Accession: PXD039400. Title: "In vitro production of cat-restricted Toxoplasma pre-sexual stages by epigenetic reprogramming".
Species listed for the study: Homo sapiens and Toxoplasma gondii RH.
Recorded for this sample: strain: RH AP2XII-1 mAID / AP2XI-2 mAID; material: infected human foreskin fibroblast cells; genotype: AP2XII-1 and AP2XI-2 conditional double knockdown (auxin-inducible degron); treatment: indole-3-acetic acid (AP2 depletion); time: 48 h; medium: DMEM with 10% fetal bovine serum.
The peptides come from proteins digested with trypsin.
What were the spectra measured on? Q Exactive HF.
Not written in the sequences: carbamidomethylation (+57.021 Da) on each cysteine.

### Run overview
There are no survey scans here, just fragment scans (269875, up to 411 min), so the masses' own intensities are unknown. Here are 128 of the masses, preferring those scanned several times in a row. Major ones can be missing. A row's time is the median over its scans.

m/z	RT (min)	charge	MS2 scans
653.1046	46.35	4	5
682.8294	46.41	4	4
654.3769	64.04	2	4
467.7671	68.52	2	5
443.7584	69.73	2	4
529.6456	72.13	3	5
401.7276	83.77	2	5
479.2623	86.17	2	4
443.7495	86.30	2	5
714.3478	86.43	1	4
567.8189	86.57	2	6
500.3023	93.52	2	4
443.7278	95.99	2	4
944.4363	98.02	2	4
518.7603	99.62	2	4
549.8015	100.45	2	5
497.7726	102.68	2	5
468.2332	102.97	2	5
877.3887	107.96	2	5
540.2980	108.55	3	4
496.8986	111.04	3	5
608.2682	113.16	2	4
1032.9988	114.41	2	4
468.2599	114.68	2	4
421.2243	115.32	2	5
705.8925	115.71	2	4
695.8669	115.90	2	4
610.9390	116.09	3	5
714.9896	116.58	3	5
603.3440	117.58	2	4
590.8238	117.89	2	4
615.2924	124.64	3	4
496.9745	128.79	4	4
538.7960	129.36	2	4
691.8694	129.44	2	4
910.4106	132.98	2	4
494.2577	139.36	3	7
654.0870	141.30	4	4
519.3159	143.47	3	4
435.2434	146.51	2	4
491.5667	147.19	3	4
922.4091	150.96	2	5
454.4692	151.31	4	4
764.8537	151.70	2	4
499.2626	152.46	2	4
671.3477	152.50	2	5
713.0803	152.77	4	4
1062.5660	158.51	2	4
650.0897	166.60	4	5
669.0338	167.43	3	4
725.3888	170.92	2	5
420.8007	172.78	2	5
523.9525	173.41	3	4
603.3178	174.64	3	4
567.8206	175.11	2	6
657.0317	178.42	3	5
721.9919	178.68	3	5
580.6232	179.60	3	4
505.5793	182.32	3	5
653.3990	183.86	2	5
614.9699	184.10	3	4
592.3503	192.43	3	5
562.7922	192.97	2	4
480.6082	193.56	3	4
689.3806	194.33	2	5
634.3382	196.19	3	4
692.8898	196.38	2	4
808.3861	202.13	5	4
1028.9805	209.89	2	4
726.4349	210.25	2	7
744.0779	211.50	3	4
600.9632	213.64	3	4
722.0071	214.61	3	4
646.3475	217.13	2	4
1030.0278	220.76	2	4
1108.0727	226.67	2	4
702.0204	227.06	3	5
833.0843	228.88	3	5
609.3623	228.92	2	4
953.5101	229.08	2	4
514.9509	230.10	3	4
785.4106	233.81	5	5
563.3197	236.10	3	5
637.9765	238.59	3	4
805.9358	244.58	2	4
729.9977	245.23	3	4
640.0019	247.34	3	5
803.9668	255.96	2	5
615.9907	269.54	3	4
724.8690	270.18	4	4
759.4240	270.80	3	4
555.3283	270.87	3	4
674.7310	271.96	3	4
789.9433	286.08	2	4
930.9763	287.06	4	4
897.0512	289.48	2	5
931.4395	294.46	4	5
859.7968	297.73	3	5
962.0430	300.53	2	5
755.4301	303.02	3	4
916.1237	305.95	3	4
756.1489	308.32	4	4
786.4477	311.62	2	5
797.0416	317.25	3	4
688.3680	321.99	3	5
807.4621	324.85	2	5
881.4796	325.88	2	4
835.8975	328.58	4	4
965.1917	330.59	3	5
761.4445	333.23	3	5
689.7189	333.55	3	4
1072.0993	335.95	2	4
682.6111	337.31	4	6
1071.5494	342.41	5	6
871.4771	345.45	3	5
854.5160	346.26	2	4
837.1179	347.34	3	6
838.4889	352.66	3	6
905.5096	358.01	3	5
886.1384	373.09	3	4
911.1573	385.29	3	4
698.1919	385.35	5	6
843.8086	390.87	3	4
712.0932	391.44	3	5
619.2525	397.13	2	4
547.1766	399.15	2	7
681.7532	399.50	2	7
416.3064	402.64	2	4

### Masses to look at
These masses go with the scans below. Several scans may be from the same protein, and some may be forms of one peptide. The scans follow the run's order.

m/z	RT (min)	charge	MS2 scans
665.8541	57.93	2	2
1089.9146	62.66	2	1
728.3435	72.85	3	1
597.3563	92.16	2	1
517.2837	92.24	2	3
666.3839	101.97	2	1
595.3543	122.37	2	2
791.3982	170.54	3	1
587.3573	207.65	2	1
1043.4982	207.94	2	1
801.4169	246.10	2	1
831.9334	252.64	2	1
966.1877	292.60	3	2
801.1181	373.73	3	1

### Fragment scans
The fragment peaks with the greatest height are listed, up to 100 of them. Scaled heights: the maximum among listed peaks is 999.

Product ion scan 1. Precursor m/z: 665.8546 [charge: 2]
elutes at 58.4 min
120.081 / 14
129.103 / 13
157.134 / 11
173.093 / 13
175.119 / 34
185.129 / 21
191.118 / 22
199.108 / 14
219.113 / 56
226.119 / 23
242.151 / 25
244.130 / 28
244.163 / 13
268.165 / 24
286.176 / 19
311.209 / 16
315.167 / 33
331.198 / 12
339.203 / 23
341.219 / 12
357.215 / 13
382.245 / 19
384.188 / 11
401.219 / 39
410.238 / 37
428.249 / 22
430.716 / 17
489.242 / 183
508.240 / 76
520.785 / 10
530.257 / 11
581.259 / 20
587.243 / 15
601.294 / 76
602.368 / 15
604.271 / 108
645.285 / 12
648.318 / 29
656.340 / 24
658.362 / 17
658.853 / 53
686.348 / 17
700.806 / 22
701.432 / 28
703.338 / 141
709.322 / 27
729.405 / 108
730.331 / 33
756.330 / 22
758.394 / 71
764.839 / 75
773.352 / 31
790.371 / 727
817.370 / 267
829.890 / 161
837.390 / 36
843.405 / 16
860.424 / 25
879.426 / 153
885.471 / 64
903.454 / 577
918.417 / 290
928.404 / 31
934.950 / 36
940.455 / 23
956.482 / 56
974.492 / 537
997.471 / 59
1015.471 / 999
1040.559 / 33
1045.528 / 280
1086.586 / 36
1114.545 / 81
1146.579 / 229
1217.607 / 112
Peak assignments: a2 = 157.134, int(AT) = 173.093, y1 = 175.119, b2 = 185.129, int(ATA-18) = 226.119, int(ATA) = 244.130, b3-18 = 268.165, b3 = 286.176, int(ATAA) = 315.167, b4-18 = 339.203, b4 = 357.215, b5-18 = 410.238, b5 = 428.249, y4 = 489.242, y5-17 = 587.243, y5 = 604.271, y6 = 703.338, y7 = 790.371, y8 = 903.454, y9-18 = 956.482, y9 = 974.492, y10 = 1045.528, y11 = 1146.579, y12 = 1217.607
Assignment: IATAALSVDANER
Probability: 99%
Lower-ranked matches: none close
Protein: Uncharacterized protein (TGRH88_042170, A0A7J6K115, Toxoplasma gondii)
Likely interfering peptide: FAVPTSEAEPER (2+), giving b2 = 219.113, y4 = 530.257, y5 = 601.294, y7 = 817.370, y8 = 918.417, y9 = 1015.471, y10 = 1114.545

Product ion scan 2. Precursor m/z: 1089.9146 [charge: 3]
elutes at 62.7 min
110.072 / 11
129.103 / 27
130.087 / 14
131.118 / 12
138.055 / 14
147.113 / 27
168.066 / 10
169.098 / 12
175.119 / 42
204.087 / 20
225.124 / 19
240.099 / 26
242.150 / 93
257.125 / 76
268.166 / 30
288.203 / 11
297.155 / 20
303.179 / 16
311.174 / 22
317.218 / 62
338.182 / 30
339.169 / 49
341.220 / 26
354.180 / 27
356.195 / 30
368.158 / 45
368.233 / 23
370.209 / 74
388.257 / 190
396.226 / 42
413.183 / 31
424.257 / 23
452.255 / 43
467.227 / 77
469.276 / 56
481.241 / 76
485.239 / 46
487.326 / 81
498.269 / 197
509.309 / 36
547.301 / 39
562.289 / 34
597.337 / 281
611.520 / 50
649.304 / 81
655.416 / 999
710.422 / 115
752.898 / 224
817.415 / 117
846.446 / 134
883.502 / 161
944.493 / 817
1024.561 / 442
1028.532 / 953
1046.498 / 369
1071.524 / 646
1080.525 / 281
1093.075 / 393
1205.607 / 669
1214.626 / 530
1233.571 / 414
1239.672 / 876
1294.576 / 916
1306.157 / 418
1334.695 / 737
Peak assignments: immonium H = 110.072, y1-18 = 129.103, y1-17 = 130.087, y1 = 147.113, int(PA) = 169.098, b2-17 = 225.124, b2 = 242.150, int(QQ) = 257.125, int(VPA) = 268.166, int(NVP) = 311.174, y3 = 317.218, int(QVL) = 341.220, int(QQV) = 356.195, b3 = 370.209, y4 = 388.257, int(PAVAG) = 396.226, int(QQVL) = 469.276, b4-17 = 481.241, int(LQQD) = 485.239, y5 = 487.326, b4 = 498.269, int(PAVAGI) = 509.309, b5 = 597.337, int(PSQAHQ) = 649.304, y7 = 655.416, b6 = 710.422, y15^2+ = 752.898, y19^2+ = 944.493, y21^2+ = 1028.532, y24-17^2+ = 1205.607, y13 = 1239.672, y26^2+ = 1334.695
Assignment: LQQQVLQQDKPAPSQAHQGQEGNVPAVAGIK via the M+3 peak
Probability: 85%
Lower-ranked matches: none close
Protein: Uncharacterized protein (TGRH88_042170, A0A7J6K115, Toxoplasma gondii)

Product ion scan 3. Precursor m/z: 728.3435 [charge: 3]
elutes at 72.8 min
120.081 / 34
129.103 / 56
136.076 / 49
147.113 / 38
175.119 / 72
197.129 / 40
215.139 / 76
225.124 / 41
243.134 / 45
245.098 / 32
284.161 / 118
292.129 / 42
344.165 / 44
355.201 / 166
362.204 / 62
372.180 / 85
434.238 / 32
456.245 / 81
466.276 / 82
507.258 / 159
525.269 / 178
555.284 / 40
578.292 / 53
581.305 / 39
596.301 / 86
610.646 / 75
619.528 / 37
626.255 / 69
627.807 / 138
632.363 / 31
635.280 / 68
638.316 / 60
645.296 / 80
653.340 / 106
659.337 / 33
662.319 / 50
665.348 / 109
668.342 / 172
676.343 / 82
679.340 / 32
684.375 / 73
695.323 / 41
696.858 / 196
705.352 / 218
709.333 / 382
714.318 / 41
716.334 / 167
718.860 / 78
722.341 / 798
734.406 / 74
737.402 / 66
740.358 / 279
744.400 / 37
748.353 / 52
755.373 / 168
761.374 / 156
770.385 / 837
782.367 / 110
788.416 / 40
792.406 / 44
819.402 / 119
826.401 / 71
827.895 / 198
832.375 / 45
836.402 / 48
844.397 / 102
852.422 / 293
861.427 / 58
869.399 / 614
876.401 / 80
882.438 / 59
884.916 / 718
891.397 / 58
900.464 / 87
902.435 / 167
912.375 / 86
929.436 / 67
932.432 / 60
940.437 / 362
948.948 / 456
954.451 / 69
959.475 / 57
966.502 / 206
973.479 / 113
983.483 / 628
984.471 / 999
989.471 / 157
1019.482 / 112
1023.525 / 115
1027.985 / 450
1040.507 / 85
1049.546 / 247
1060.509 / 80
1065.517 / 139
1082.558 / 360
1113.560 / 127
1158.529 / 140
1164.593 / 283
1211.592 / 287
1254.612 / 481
Peak assignments: immonium F = 120.081, y1 = 175.119, y4 = 434.238, y5 = 581.305, b6-18 = 626.255, y12^2+ = 627.807, y6 = 668.342, y13-18^2+ = 696.858, parent-18^3+ = 722.341, y7 = 755.373, y14-18^2+ = 761.374, y14^2+ = 770.385, y15^2+ = 827.895, y16-17^2+ = 876.401, y16^2+ = 884.916, y8 = 902.435, b8-17 = 912.375, y17-17^2+ = 940.437, y17^2+ = 948.948, y18^2+ = 984.471, y9 = 989.471, y19-17^2+ = 1019.482, y19^2+ = 1027.985, y10 = 1060.509, y12 = 1254.612
Assignment: QSAQNDERPPASFSSFTSAR
Probability: 99%
Lower-ranked matches: none close
Protein: Uncharacterized protein (TGRH88_042170, A0A7J6K115, Toxoplasma gondii)
Likely interfering peptide: ELEVLSEQYSQK (2+), giving y1 = 147.113, b2 = 243.134, y3 = 362.204, b3 = 372.180, y4 = 525.269, y6 = 782.367, y7 = 869.399

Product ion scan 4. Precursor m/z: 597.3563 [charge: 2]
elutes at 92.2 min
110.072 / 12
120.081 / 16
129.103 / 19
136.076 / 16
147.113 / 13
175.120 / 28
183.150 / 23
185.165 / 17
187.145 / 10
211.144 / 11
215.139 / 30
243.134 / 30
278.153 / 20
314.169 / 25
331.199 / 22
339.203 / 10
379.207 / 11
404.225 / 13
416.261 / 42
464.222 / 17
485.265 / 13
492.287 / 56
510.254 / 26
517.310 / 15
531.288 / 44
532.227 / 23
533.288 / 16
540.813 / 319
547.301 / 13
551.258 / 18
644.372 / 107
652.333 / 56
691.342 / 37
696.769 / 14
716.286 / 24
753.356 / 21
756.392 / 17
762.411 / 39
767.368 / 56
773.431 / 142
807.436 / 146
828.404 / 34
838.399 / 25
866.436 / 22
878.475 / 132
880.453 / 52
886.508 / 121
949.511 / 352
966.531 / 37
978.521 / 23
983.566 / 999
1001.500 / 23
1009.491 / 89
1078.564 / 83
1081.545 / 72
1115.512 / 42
Peak assignments: y1 = 175.120, a2 = 183.150, int(LT-28) = 187.145, b2 = 211.144, int(LT) = 215.139, int(PLQ) = 339.203, y3 = 404.225, y8^2+ = 492.287, y4 = 517.310, y9^2+ = 540.813, y6 = 773.431, y7 = 886.508, y8-17 = 966.531, y8 = 983.566
Assignment: LPPLQQLTQR
Probability: 99%
Lower-ranked matches: none close
Protein: Uncharacterized protein (TGRH88_042170, A0A7J6K115, Toxoplasma gondii)
Likely interfering peptide: SGTLTTLDTAHNIADMK (3+), giving y1 = 147.113, y2 = 278.153, y4 = 464.222, y6 = 691.342, y7 = 828.404, y10 = 1115.512

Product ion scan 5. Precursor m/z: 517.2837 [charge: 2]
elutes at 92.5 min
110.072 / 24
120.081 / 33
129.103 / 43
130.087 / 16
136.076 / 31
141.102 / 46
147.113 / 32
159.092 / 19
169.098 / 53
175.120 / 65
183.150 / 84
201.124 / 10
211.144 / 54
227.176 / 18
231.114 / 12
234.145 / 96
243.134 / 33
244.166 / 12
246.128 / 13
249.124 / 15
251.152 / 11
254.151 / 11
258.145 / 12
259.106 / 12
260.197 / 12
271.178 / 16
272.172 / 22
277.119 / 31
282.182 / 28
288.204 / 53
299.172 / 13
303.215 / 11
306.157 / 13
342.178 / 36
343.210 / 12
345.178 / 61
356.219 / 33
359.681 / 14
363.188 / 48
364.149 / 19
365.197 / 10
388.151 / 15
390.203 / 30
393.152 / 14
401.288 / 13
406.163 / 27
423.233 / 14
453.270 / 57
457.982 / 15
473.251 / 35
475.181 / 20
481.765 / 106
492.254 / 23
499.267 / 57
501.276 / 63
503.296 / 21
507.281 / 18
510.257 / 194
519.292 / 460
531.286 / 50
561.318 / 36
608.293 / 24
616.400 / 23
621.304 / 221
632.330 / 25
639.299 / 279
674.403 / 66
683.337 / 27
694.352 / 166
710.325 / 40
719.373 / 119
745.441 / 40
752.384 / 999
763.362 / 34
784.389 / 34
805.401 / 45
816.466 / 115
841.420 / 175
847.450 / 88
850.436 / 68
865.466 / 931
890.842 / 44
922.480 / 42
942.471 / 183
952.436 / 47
Peak assignments: immonium F = 120.081, y1-18 = 129.103, y1-17 = 130.087, a2 = 141.102, y1 = 147.113, b2 = 169.098, int(PL-28) = 183.150, int(PL) = 211.144, int(LL) = 227.176, y2 = 234.145, int(LE) = 243.134, int(EF-28) = 249.124, int(EF-18) = 259.106, int(EF) = 277.119, b3 = 282.182, y3-18 = 345.178, int(LLE) = 356.219, y3 = 363.188, int(FES) = 364.149, int(EFE-18) = 388.151, int(LEF) = 390.203, int(EFE) = 406.163, int(PLLE) = 453.270, y8-17^2+ = 473.251, y8^2+ = 481.765, y4 = 510.257, y5 = 639.299, y6 = 752.384, y7-18 = 847.450, y7 = 865.466
Assignment: APLLEFESK
Probability: 99%
Lower-ranked matches: none close
Protein: Uncharacterized protein (TGRH88_042170, A0A7J6K115, Toxoplasma gondii)
Likely interfering peptide: QSAALCLLR (2+), giving y1 = 175.120, y2 = 288.204, y3 = 401.288, y4 = 561.318, y5 = 674.403, y6 = 745.441

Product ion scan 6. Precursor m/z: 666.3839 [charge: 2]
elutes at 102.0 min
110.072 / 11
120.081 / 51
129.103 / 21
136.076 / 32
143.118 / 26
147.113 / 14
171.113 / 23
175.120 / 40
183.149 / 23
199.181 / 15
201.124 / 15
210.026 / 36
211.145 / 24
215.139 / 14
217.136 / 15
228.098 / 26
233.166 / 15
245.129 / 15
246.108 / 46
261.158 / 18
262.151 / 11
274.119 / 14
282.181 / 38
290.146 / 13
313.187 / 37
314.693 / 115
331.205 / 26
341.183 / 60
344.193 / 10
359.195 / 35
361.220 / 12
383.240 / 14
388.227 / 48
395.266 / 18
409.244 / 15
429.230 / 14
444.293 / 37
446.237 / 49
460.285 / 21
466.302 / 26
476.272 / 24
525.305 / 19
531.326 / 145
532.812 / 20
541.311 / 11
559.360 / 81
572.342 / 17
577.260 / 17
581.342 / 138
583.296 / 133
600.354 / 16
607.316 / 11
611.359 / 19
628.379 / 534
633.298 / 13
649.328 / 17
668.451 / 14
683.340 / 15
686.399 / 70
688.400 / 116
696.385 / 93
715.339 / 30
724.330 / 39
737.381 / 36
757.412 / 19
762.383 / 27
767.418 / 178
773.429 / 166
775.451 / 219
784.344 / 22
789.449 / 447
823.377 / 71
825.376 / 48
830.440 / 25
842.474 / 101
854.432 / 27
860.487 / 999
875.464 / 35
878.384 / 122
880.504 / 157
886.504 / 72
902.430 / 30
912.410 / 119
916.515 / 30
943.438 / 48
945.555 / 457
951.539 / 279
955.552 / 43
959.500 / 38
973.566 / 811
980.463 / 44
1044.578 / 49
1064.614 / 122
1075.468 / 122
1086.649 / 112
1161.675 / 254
Peak assignments: y1 = 175.120, b3-18 = 228.098, y2-17 = 245.129, b3 = 246.108, y2 = 262.151, b4-18 = 341.183, y3-17 = 344.193, b4 = 359.195, y3 = 361.220, y4 = 460.285, b6-18 = 525.305, y5 = 559.360, y6 = 688.400, y7 = 789.449, y8-18 = 842.474, y8 = 860.487, y9-18 = 955.552, y9 = 973.566, y10 = 1086.649
Assignment: SGTLLATEVVVSR
Probability: 99%
Lower-ranked matches: none close
Protein: Uncharacterized protein (TGRH88_042170, A0A7J6K115, Toxoplasma gondii)

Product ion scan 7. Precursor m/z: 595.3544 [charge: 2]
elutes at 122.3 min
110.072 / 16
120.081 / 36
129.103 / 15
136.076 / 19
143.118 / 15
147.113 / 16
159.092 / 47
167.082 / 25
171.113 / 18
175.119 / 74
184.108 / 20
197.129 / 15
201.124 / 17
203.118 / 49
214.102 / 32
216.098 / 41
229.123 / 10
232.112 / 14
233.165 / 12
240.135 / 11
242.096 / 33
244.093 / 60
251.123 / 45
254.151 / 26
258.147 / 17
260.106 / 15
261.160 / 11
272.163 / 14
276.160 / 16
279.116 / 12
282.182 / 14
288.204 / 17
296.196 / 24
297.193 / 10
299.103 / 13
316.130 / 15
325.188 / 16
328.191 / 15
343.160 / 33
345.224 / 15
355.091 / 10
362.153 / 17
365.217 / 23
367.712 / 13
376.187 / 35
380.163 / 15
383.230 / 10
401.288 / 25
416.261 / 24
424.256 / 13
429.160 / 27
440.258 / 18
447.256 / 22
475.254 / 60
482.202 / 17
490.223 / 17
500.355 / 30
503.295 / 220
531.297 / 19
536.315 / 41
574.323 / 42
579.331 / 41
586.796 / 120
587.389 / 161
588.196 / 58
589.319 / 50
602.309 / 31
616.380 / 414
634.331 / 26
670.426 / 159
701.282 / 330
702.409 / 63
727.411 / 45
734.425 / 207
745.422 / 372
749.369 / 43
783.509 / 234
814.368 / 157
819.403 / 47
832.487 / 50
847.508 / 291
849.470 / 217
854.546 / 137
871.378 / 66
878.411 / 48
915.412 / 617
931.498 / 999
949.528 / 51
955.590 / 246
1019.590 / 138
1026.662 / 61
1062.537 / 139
Peak assignments: a2 = 143.118, b2 = 171.113, y1 = 175.119, b3-18 = 254.151, b3 = 272.163, y2 = 288.204, b4-18 = 325.188, y6^2+ = 367.712, y3 = 401.288, y7^2+ = 424.256, y4 = 500.355, y5 = 587.389, y6-64 = 670.426, y6 = 734.425, y7-64 = 783.509, y7 = 847.508, y8-64 = 854.546, y9-64 = 955.590, y9 = 1019.590
Assignment: VATALM[Oxidation]SVILR
Probability: 90%
Lower-ranked matches: none close
Protein: Uncharacterized protein (TGRH88_042170, A0A7J6K115, Toxoplasma gondii)

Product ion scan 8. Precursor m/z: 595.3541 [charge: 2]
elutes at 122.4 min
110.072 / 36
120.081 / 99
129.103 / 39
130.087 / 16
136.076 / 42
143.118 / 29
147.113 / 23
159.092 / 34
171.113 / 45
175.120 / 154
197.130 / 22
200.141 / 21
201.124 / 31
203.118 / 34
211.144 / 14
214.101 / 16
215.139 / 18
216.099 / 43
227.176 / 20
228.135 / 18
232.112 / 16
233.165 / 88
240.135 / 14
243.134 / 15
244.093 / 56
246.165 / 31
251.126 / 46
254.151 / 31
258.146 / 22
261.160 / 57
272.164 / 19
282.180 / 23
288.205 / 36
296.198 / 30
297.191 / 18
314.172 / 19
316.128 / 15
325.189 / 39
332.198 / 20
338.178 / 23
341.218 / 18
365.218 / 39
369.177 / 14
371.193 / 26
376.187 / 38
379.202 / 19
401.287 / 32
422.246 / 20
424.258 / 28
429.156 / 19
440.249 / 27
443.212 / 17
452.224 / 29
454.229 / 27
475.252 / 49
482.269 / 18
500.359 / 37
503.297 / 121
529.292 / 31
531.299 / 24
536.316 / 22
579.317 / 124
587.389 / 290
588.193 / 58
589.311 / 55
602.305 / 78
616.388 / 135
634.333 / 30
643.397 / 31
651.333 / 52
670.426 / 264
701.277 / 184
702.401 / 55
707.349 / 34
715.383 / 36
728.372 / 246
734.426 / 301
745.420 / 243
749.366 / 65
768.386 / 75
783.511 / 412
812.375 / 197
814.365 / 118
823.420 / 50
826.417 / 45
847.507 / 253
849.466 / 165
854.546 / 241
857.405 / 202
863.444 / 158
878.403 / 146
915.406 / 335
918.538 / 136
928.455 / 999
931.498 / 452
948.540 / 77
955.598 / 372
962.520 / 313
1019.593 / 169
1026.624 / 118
Same precursor as scan 7 and at about the same time. Shared peaks include that scan's y2, y3, y4, y5, y6, y7, y7^2+ and y9.
Peak assignments: a2 = 143.118, b2 = 171.113, y1 = 175.120, b3-18 = 254.151, b3 = 272.164, y2 = 288.205, b4-18 = 325.189, y3 = 401.287, y7^2+ = 424.258, y4 = 500.359, y5 = 587.389, y6-64 = 670.426, y6 = 734.426, y7-64 = 783.511, y7 = 847.507, y8-64 = 854.546, y8 = 918.538, y9-64 = 955.598, y9 = 1019.593
Assignment: VATALM[Oxidation]SVILR
Probability: 99%
Lower-ranked matches: none close
Protein: Uncharacterized protein (TGRH88_042170, A0A7J6K115, Toxoplasma gondii)

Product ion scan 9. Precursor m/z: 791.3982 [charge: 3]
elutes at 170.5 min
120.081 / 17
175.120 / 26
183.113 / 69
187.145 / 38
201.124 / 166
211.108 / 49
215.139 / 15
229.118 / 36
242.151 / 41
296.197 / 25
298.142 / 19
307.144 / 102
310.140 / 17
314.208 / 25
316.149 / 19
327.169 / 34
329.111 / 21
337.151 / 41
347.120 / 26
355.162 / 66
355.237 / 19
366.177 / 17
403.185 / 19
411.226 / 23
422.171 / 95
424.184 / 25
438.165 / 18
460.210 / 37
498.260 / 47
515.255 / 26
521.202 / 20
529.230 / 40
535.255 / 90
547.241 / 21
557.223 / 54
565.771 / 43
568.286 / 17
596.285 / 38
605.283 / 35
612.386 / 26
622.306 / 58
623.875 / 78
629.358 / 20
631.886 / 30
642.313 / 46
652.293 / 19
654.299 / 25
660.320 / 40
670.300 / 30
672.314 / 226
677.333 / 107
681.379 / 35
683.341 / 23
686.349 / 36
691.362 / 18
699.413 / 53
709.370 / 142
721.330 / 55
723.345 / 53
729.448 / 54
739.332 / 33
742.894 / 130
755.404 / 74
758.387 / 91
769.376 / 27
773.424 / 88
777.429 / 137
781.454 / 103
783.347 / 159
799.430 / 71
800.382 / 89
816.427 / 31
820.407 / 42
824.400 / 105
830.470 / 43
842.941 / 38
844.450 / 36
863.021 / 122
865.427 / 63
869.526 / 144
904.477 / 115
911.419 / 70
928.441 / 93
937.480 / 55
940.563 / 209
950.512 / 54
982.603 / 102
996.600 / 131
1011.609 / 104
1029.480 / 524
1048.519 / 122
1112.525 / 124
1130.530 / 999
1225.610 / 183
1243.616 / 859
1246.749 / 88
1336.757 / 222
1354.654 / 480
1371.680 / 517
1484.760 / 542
Peak assignments: int(LT-28) = 187.145, a2 = 201.124, b2-18 = 211.108, int(LT) = 215.139, b2 = 229.118, int(LQ) = 242.151, int(LSL-18) = 296.197, y2 = 307.144, int(LSL) = 314.208, int(GSSD) = 347.120, b4-18 = 355.162, int(LLQ) = 355.237, int(HID) = 366.177, int(SSDL) = 403.185, y3 = 422.171, b5 = 460.210, y8^2+ = 515.255, y4 = 535.255, b6-18 = 557.223, y9^2+ = 565.771, y10^2+ = 622.306, y5-18 = 654.299, b7-18 = 670.300, y5 = 672.314, y11-18^2+ = 677.333, y11^2+ = 686.349, y12^2+ = 742.894, y6-17 = 783.347, y13^2+ = 799.430, y6 = 800.382, y14^2+ = 842.941, y7-17 = 911.419, y7 = 928.441, y8 = 1029.480, b11-17 = 1112.525, y9 = 1130.530, b12-17 = 1225.610, y10 = 1243.616, y11-17 = 1354.654, y11 = 1371.680, y12 = 1484.760
Assignment: EVGSSDLSLLQLTTQQHIDCK
Probability: 98%
Lower-ranked matches: none close
Protein: Uncharacterized protein (TGRH88_042170, A0A7J6K115, Toxoplasma gondii)

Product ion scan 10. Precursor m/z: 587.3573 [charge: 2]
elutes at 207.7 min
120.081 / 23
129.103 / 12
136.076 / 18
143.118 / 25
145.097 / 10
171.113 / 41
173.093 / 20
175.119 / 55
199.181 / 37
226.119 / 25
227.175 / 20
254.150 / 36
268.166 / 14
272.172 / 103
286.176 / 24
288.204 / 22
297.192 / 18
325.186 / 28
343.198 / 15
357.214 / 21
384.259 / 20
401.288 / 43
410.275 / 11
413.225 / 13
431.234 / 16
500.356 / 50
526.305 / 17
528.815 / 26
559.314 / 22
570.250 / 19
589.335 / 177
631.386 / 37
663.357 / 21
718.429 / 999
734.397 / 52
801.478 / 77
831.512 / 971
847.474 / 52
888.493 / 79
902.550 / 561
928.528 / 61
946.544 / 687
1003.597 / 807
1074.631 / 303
Relative to scan 8, the neutral mass is about 15.99 Da lighter. Shared peaks include scan 8's b2, y1, y2, y3 and y4. Shifted by that mass: scan 8's y6 to 718.429, y7 to 831.512, y8 to 902.550, y9 to 1003.597.
Peak assignments: a2 = 143.118, int(AT-28) = 145.097, b2 = 171.113, int(AT) = 173.093, y1 = 175.119, int(IL-28) = 199.181, int(IL) = 227.175, b3-18 = 254.150, int(TAL-18) = 268.166, int(TAL) = 286.176, y2 = 288.204, b4-18 = 325.186, b4 = 343.198, int(ATAL) = 357.214, y3-17 = 384.259, y3 = 401.288, int(LMSV) = 431.234, y4 = 500.356, y10-18^2+ = 528.815, y6 = 718.429, y7 = 831.512, y8 = 902.550, y9 = 1003.597, y10 = 1074.631
Assignment: VATALMSVILR
Probability: 99%
Lower-ranked matches: none close
Protein: Uncharacterized protein (TGRH88_042170, A0A7J6K115, Toxoplasma gondii)

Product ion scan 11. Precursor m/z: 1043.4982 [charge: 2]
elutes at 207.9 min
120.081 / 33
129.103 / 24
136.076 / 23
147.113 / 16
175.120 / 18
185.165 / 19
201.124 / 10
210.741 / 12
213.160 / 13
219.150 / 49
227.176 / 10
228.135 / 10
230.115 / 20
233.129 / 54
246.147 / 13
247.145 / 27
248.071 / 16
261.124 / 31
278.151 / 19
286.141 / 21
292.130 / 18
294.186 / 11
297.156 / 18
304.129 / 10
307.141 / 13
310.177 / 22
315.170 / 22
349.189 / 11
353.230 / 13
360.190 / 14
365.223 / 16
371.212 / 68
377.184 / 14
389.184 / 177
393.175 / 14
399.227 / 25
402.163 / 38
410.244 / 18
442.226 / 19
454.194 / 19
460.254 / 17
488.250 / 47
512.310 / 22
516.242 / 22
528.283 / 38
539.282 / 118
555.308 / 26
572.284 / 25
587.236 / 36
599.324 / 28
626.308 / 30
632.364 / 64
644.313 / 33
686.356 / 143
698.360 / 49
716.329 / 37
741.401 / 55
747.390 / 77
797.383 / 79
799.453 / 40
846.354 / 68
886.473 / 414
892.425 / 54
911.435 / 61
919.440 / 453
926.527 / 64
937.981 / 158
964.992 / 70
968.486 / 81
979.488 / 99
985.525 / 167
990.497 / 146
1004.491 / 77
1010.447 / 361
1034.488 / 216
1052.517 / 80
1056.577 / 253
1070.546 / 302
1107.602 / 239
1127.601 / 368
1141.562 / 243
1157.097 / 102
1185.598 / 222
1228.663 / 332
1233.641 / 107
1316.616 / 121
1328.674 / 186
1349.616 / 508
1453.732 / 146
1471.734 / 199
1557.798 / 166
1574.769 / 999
Peak assignments: immonium F = 120.081, y1-18 = 129.103, immonium Y = 136.076, y1 = 147.113, y2 = 310.177, int(FTQ) = 377.184, int(TQY) = 393.175, y4 = 539.282, y10-18^2+ = 555.308, y5 = 686.356, y7 = 886.473, y8 = 985.525, parent-18^2+ = 1034.488, y9 = 1056.577, y10 = 1127.601, y11 = 1228.663, y13-18 = 1453.732, y13 = 1471.734
Assignment: GYSCFDQTAAVSLFTQYK
Probability: 90%
Lower-ranked matches: none close
Protein: Uncharacterized protein (TGRH88_042170, A0A7J6K115, Toxoplasma gondii)

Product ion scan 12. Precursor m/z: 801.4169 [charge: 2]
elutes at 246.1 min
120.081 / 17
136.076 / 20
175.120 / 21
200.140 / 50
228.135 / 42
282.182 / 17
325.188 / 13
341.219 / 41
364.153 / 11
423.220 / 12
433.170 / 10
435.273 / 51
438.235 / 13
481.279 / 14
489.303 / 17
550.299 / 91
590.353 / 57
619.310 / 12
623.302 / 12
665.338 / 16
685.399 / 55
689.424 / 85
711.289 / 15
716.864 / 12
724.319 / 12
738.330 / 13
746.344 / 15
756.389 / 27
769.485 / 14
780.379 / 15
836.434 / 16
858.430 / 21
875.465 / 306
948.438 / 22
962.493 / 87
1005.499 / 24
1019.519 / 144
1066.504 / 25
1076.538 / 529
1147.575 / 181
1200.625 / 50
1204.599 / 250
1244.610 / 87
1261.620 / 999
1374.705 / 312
Peak assignments: immonium F = 120.081, y1 = 175.120, a2 = 200.140, b2 = 228.135, b3 = 341.219, y3 = 435.273, b5-17 = 438.235, y4 = 550.299, y7-17 = 858.430, y7 = 875.465, y8 = 962.493, y9 = 1019.519, y10 = 1076.538, y11 = 1147.575, y12 = 1204.599, y13 = 1261.620, y14 = 1374.705
Assignment: NLLGGAGGSPLDDFLR
Probability: 99%
Lower-ranked matches: none close
Protein: Uncharacterized protein (TGRH88_042170, A0A7J6K115, Toxoplasma gondii)

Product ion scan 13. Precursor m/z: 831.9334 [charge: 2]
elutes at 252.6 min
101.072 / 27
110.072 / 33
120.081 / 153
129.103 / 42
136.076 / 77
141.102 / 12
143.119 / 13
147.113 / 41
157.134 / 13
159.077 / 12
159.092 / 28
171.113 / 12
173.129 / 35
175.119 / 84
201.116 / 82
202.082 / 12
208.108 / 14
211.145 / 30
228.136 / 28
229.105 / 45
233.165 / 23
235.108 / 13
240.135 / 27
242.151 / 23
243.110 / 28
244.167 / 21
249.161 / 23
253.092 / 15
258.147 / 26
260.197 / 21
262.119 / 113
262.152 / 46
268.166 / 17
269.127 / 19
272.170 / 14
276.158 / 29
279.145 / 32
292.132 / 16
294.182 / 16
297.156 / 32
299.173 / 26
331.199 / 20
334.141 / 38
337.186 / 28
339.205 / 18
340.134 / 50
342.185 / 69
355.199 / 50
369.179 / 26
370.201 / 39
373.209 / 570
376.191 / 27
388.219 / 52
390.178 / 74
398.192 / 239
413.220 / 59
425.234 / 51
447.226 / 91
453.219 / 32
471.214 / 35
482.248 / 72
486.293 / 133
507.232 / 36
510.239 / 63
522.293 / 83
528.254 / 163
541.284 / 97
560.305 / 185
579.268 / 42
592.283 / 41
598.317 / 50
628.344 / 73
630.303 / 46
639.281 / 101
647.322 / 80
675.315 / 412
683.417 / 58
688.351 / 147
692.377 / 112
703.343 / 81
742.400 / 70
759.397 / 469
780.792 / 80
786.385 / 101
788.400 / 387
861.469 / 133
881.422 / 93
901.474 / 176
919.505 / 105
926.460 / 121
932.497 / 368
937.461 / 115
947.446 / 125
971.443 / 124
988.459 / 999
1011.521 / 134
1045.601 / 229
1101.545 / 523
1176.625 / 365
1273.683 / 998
Peak assignments: immonium Q = 101.072, immonium F = 120.081, y1-18 = 129.103, y1 = 147.113, y2-18 = 258.147, b2 = 262.119, y2 = 276.158, int(ADF) = 334.141, int(PML) = 342.185, y3-18 = 355.199, y3 = 373.209, b3 = 390.178, int(PMLA) = 413.220, int(LADF) = 447.226, y4 = 486.293, y11-18^2+ = 628.344, int(PMLADF) = 675.315, y12-18^2+ = 692.377, y7 = 861.469, y8 = 932.497, y9 = 1045.601, y10 = 1176.625, y11 = 1273.683
Assignment: FNQPMLADFILPEK
Probability: 99%
Lower-ranked matches: none close
Protein: Uncharacterized protein (TGRH88_042170, A0A7J6K115, Toxoplasma gondii)

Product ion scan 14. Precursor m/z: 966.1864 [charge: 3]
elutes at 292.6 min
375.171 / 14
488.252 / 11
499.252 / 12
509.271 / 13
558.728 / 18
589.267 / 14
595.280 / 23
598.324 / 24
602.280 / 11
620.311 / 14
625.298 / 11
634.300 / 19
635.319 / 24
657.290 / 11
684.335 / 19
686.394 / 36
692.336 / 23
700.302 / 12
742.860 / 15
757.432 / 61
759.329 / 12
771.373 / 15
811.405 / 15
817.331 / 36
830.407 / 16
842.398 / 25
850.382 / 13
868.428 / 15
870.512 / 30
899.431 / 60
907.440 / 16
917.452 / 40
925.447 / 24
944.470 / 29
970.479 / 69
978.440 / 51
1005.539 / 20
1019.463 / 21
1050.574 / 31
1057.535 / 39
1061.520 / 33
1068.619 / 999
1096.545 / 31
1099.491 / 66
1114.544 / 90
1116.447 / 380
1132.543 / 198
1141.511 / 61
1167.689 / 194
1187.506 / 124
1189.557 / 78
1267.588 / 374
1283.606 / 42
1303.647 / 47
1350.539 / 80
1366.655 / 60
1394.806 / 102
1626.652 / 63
Peak assignments: b4 = 375.171, b5 = 488.252, int(PSSVGA) = 499.252, y6-17 = 598.324, b6 = 635.319, y7 = 686.394, b7 = 692.336, y8 = 757.432, b8-18 = 771.373, y9 = 870.512, b10-18 = 899.431, b10 = 917.452, b12 = 1061.520, y11 = 1068.619, b13-18 = 1114.544, b13 = 1132.543, y12 = 1167.689, y15 = 1394.806
Assignment: M[Oxidation]VGALFGPGAGSAPSSVGAVVPTLAANLAAAR
Probability: 90%
Lower-ranked matches: none close
Protein: Uncharacterized protein (TGRH88_042170, A0A7J6K115, Toxoplasma gondii)

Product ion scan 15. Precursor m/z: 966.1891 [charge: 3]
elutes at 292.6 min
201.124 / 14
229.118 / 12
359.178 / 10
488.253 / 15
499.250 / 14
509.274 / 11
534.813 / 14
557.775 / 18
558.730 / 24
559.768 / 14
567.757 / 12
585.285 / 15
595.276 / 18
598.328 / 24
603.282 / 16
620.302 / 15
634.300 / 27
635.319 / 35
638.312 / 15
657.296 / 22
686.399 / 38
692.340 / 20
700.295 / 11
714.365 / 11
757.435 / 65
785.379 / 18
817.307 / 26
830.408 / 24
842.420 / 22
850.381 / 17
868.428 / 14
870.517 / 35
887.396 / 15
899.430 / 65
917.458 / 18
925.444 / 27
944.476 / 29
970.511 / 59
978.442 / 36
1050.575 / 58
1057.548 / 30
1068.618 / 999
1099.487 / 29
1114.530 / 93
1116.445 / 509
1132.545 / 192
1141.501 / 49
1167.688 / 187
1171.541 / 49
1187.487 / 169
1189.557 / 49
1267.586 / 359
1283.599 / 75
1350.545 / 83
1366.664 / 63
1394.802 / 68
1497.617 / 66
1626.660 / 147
Same precursor as scan 14 and at about the same time. Shared peaks include scan 14's b10, b13, y7, y8, y9, y11, y12 and y15.
Peak assignments: b5 = 488.253, int(PSSVGA) = 499.250, y11^2+ = 534.813, y6-17 = 598.328, b6 = 635.319, y7 = 686.399, b7 = 692.340, y8 = 757.435, y9 = 870.517, b10 = 917.458, y11 = 1068.618, b13-18 = 1114.530, b13 = 1132.545, y12 = 1167.688, y15 = 1394.802
Assignment: M[Oxidation]VGALFGPGAGSAPSSVGAVVPTLAANLAAAR
Probability: 90%
Lower-ranked matches: none close
Protein: Uncharacterized protein (TGRH88_042170, A0A7J6K115, Toxoplasma gondii)

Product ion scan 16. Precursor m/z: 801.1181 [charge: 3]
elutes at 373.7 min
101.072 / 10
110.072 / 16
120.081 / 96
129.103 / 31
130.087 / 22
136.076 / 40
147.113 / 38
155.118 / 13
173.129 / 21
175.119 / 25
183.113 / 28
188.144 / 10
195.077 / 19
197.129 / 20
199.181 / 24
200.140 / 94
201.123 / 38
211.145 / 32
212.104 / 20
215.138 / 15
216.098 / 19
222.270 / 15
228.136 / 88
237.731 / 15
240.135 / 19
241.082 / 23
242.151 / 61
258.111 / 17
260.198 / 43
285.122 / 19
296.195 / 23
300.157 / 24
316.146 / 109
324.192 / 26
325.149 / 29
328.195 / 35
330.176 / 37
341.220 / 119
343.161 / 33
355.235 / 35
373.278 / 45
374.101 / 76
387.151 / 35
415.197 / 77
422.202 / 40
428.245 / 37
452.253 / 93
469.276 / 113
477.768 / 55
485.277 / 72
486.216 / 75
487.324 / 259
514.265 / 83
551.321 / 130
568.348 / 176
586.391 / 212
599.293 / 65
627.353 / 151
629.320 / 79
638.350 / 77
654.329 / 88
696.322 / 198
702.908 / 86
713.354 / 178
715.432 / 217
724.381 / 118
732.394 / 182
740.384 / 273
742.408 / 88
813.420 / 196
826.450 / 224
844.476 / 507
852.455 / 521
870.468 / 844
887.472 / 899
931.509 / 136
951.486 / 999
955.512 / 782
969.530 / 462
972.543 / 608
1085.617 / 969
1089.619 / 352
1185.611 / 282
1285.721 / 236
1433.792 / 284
Peak assignments: a1 = 101.072, immonium F = 120.081, y1-18 = 129.103, y1-17 = 130.087, y1 = 147.113, int(SL-28) = 173.129, int(SL-18) = 183.113, a2 = 200.140, int(SL) = 201.123, int(SQ) = 216.098, b2 = 228.136, int(IQ) = 242.151, int(QE) = 258.111, y2 = 260.198, b3-17 = 324.192, int(EVN-18) = 325.149, b3 = 341.220, int(EVN) = 343.161, int(LLQ) = 355.235, y3 = 373.278, int(QEE) = 387.151, b4-17 = 452.253, b4 = 469.276, y8-18^2+ = 477.768, int(QEEV) = 486.216, y4 = 487.324, b5-17 = 551.321, b5 = 568.348, y5 = 586.391, b6-17 = 638.350, y6 = 715.432, b7 = 742.408, y7 = 844.476, b8-18 = 852.455, b8 = 870.468, y8-17 = 955.512, b9 = 969.530, y8 = 972.543, y9 = 1085.617, b11-18 = 1185.611, y11 = 1285.721
Assignment: QVIQVSSQVFSLLQEEVNLLK
Probability: 99%
Lower-ranked matches: none close
Protein: Uncharacterized protein (TGRH88_042170, A0A7J6K115, Toxoplasma gondii)

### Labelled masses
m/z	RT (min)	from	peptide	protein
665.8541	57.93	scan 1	IATAALSVDANER	Uncharacterized protein (A0A7J6K115)
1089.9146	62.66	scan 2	LQQQVLQQDKPAPSQAHQGQEGNVPAVAGIK via the M+3 peak	Uncharacterized protein (A0A7J6K115)
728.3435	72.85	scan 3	QSAQNDERPPASFSSFTSAR	Uncharacterized protein (A0A7J6K115)
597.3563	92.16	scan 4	LPPLQQLTQR	Uncharacterized protein (A0A7J6K115)
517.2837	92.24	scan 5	APLLEFESK	Uncharacterized protein (A0A7J6K115)
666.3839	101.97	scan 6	SGTLLATEVVVSR	Uncharacterized protein (A0A7J6K115)
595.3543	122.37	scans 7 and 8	VATALM[Oxidation]SVILR	Uncharacterized protein (A0A7J6K115)
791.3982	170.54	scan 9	EVGSSDLSLLQLTTQQHIDCK	Uncharacterized protein (A0A7J6K115)
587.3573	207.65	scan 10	VATALMSVILR	Uncharacterized protein (A0A7J6K115)
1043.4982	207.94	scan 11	GYSCFDQTAAVSLFTQYK	Uncharacterized protein (A0A7J6K115)
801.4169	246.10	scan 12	NLLGGAGGSPLDDFLR	Uncharacterized protein (A0A7J6K115)
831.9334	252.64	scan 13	FNQPMLADFILPEK	Uncharacterized protein (A0A7J6K115)
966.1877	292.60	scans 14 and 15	M[Oxidation]VGALFGPGAGSAPSSVGAVVPTLAANLAAAR	Uncharacterized protein (A0A7J6K115)
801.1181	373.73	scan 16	QVIQVSSQVFSLLQEEVNLLK	Uncharacterized protein (A0A7J6K115)

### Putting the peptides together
- Scans 1, 2, 3, 4, 5, 6, 7, 8, 9, 10, 11, 12, 13, 14, 15 and 16: 13 peptides of Uncharacterized protein (TGRH88_042170, A0A7J6K115, Toxoplasma gondii). These scans cover residues 42-54, 131-139, 262-282, 438-469, 597-607, 646-676, 728-743, 848-868, 907-920, 1001-1020, 1023-1032, 1067-1079 and 1173-1190 of its 1545 residues.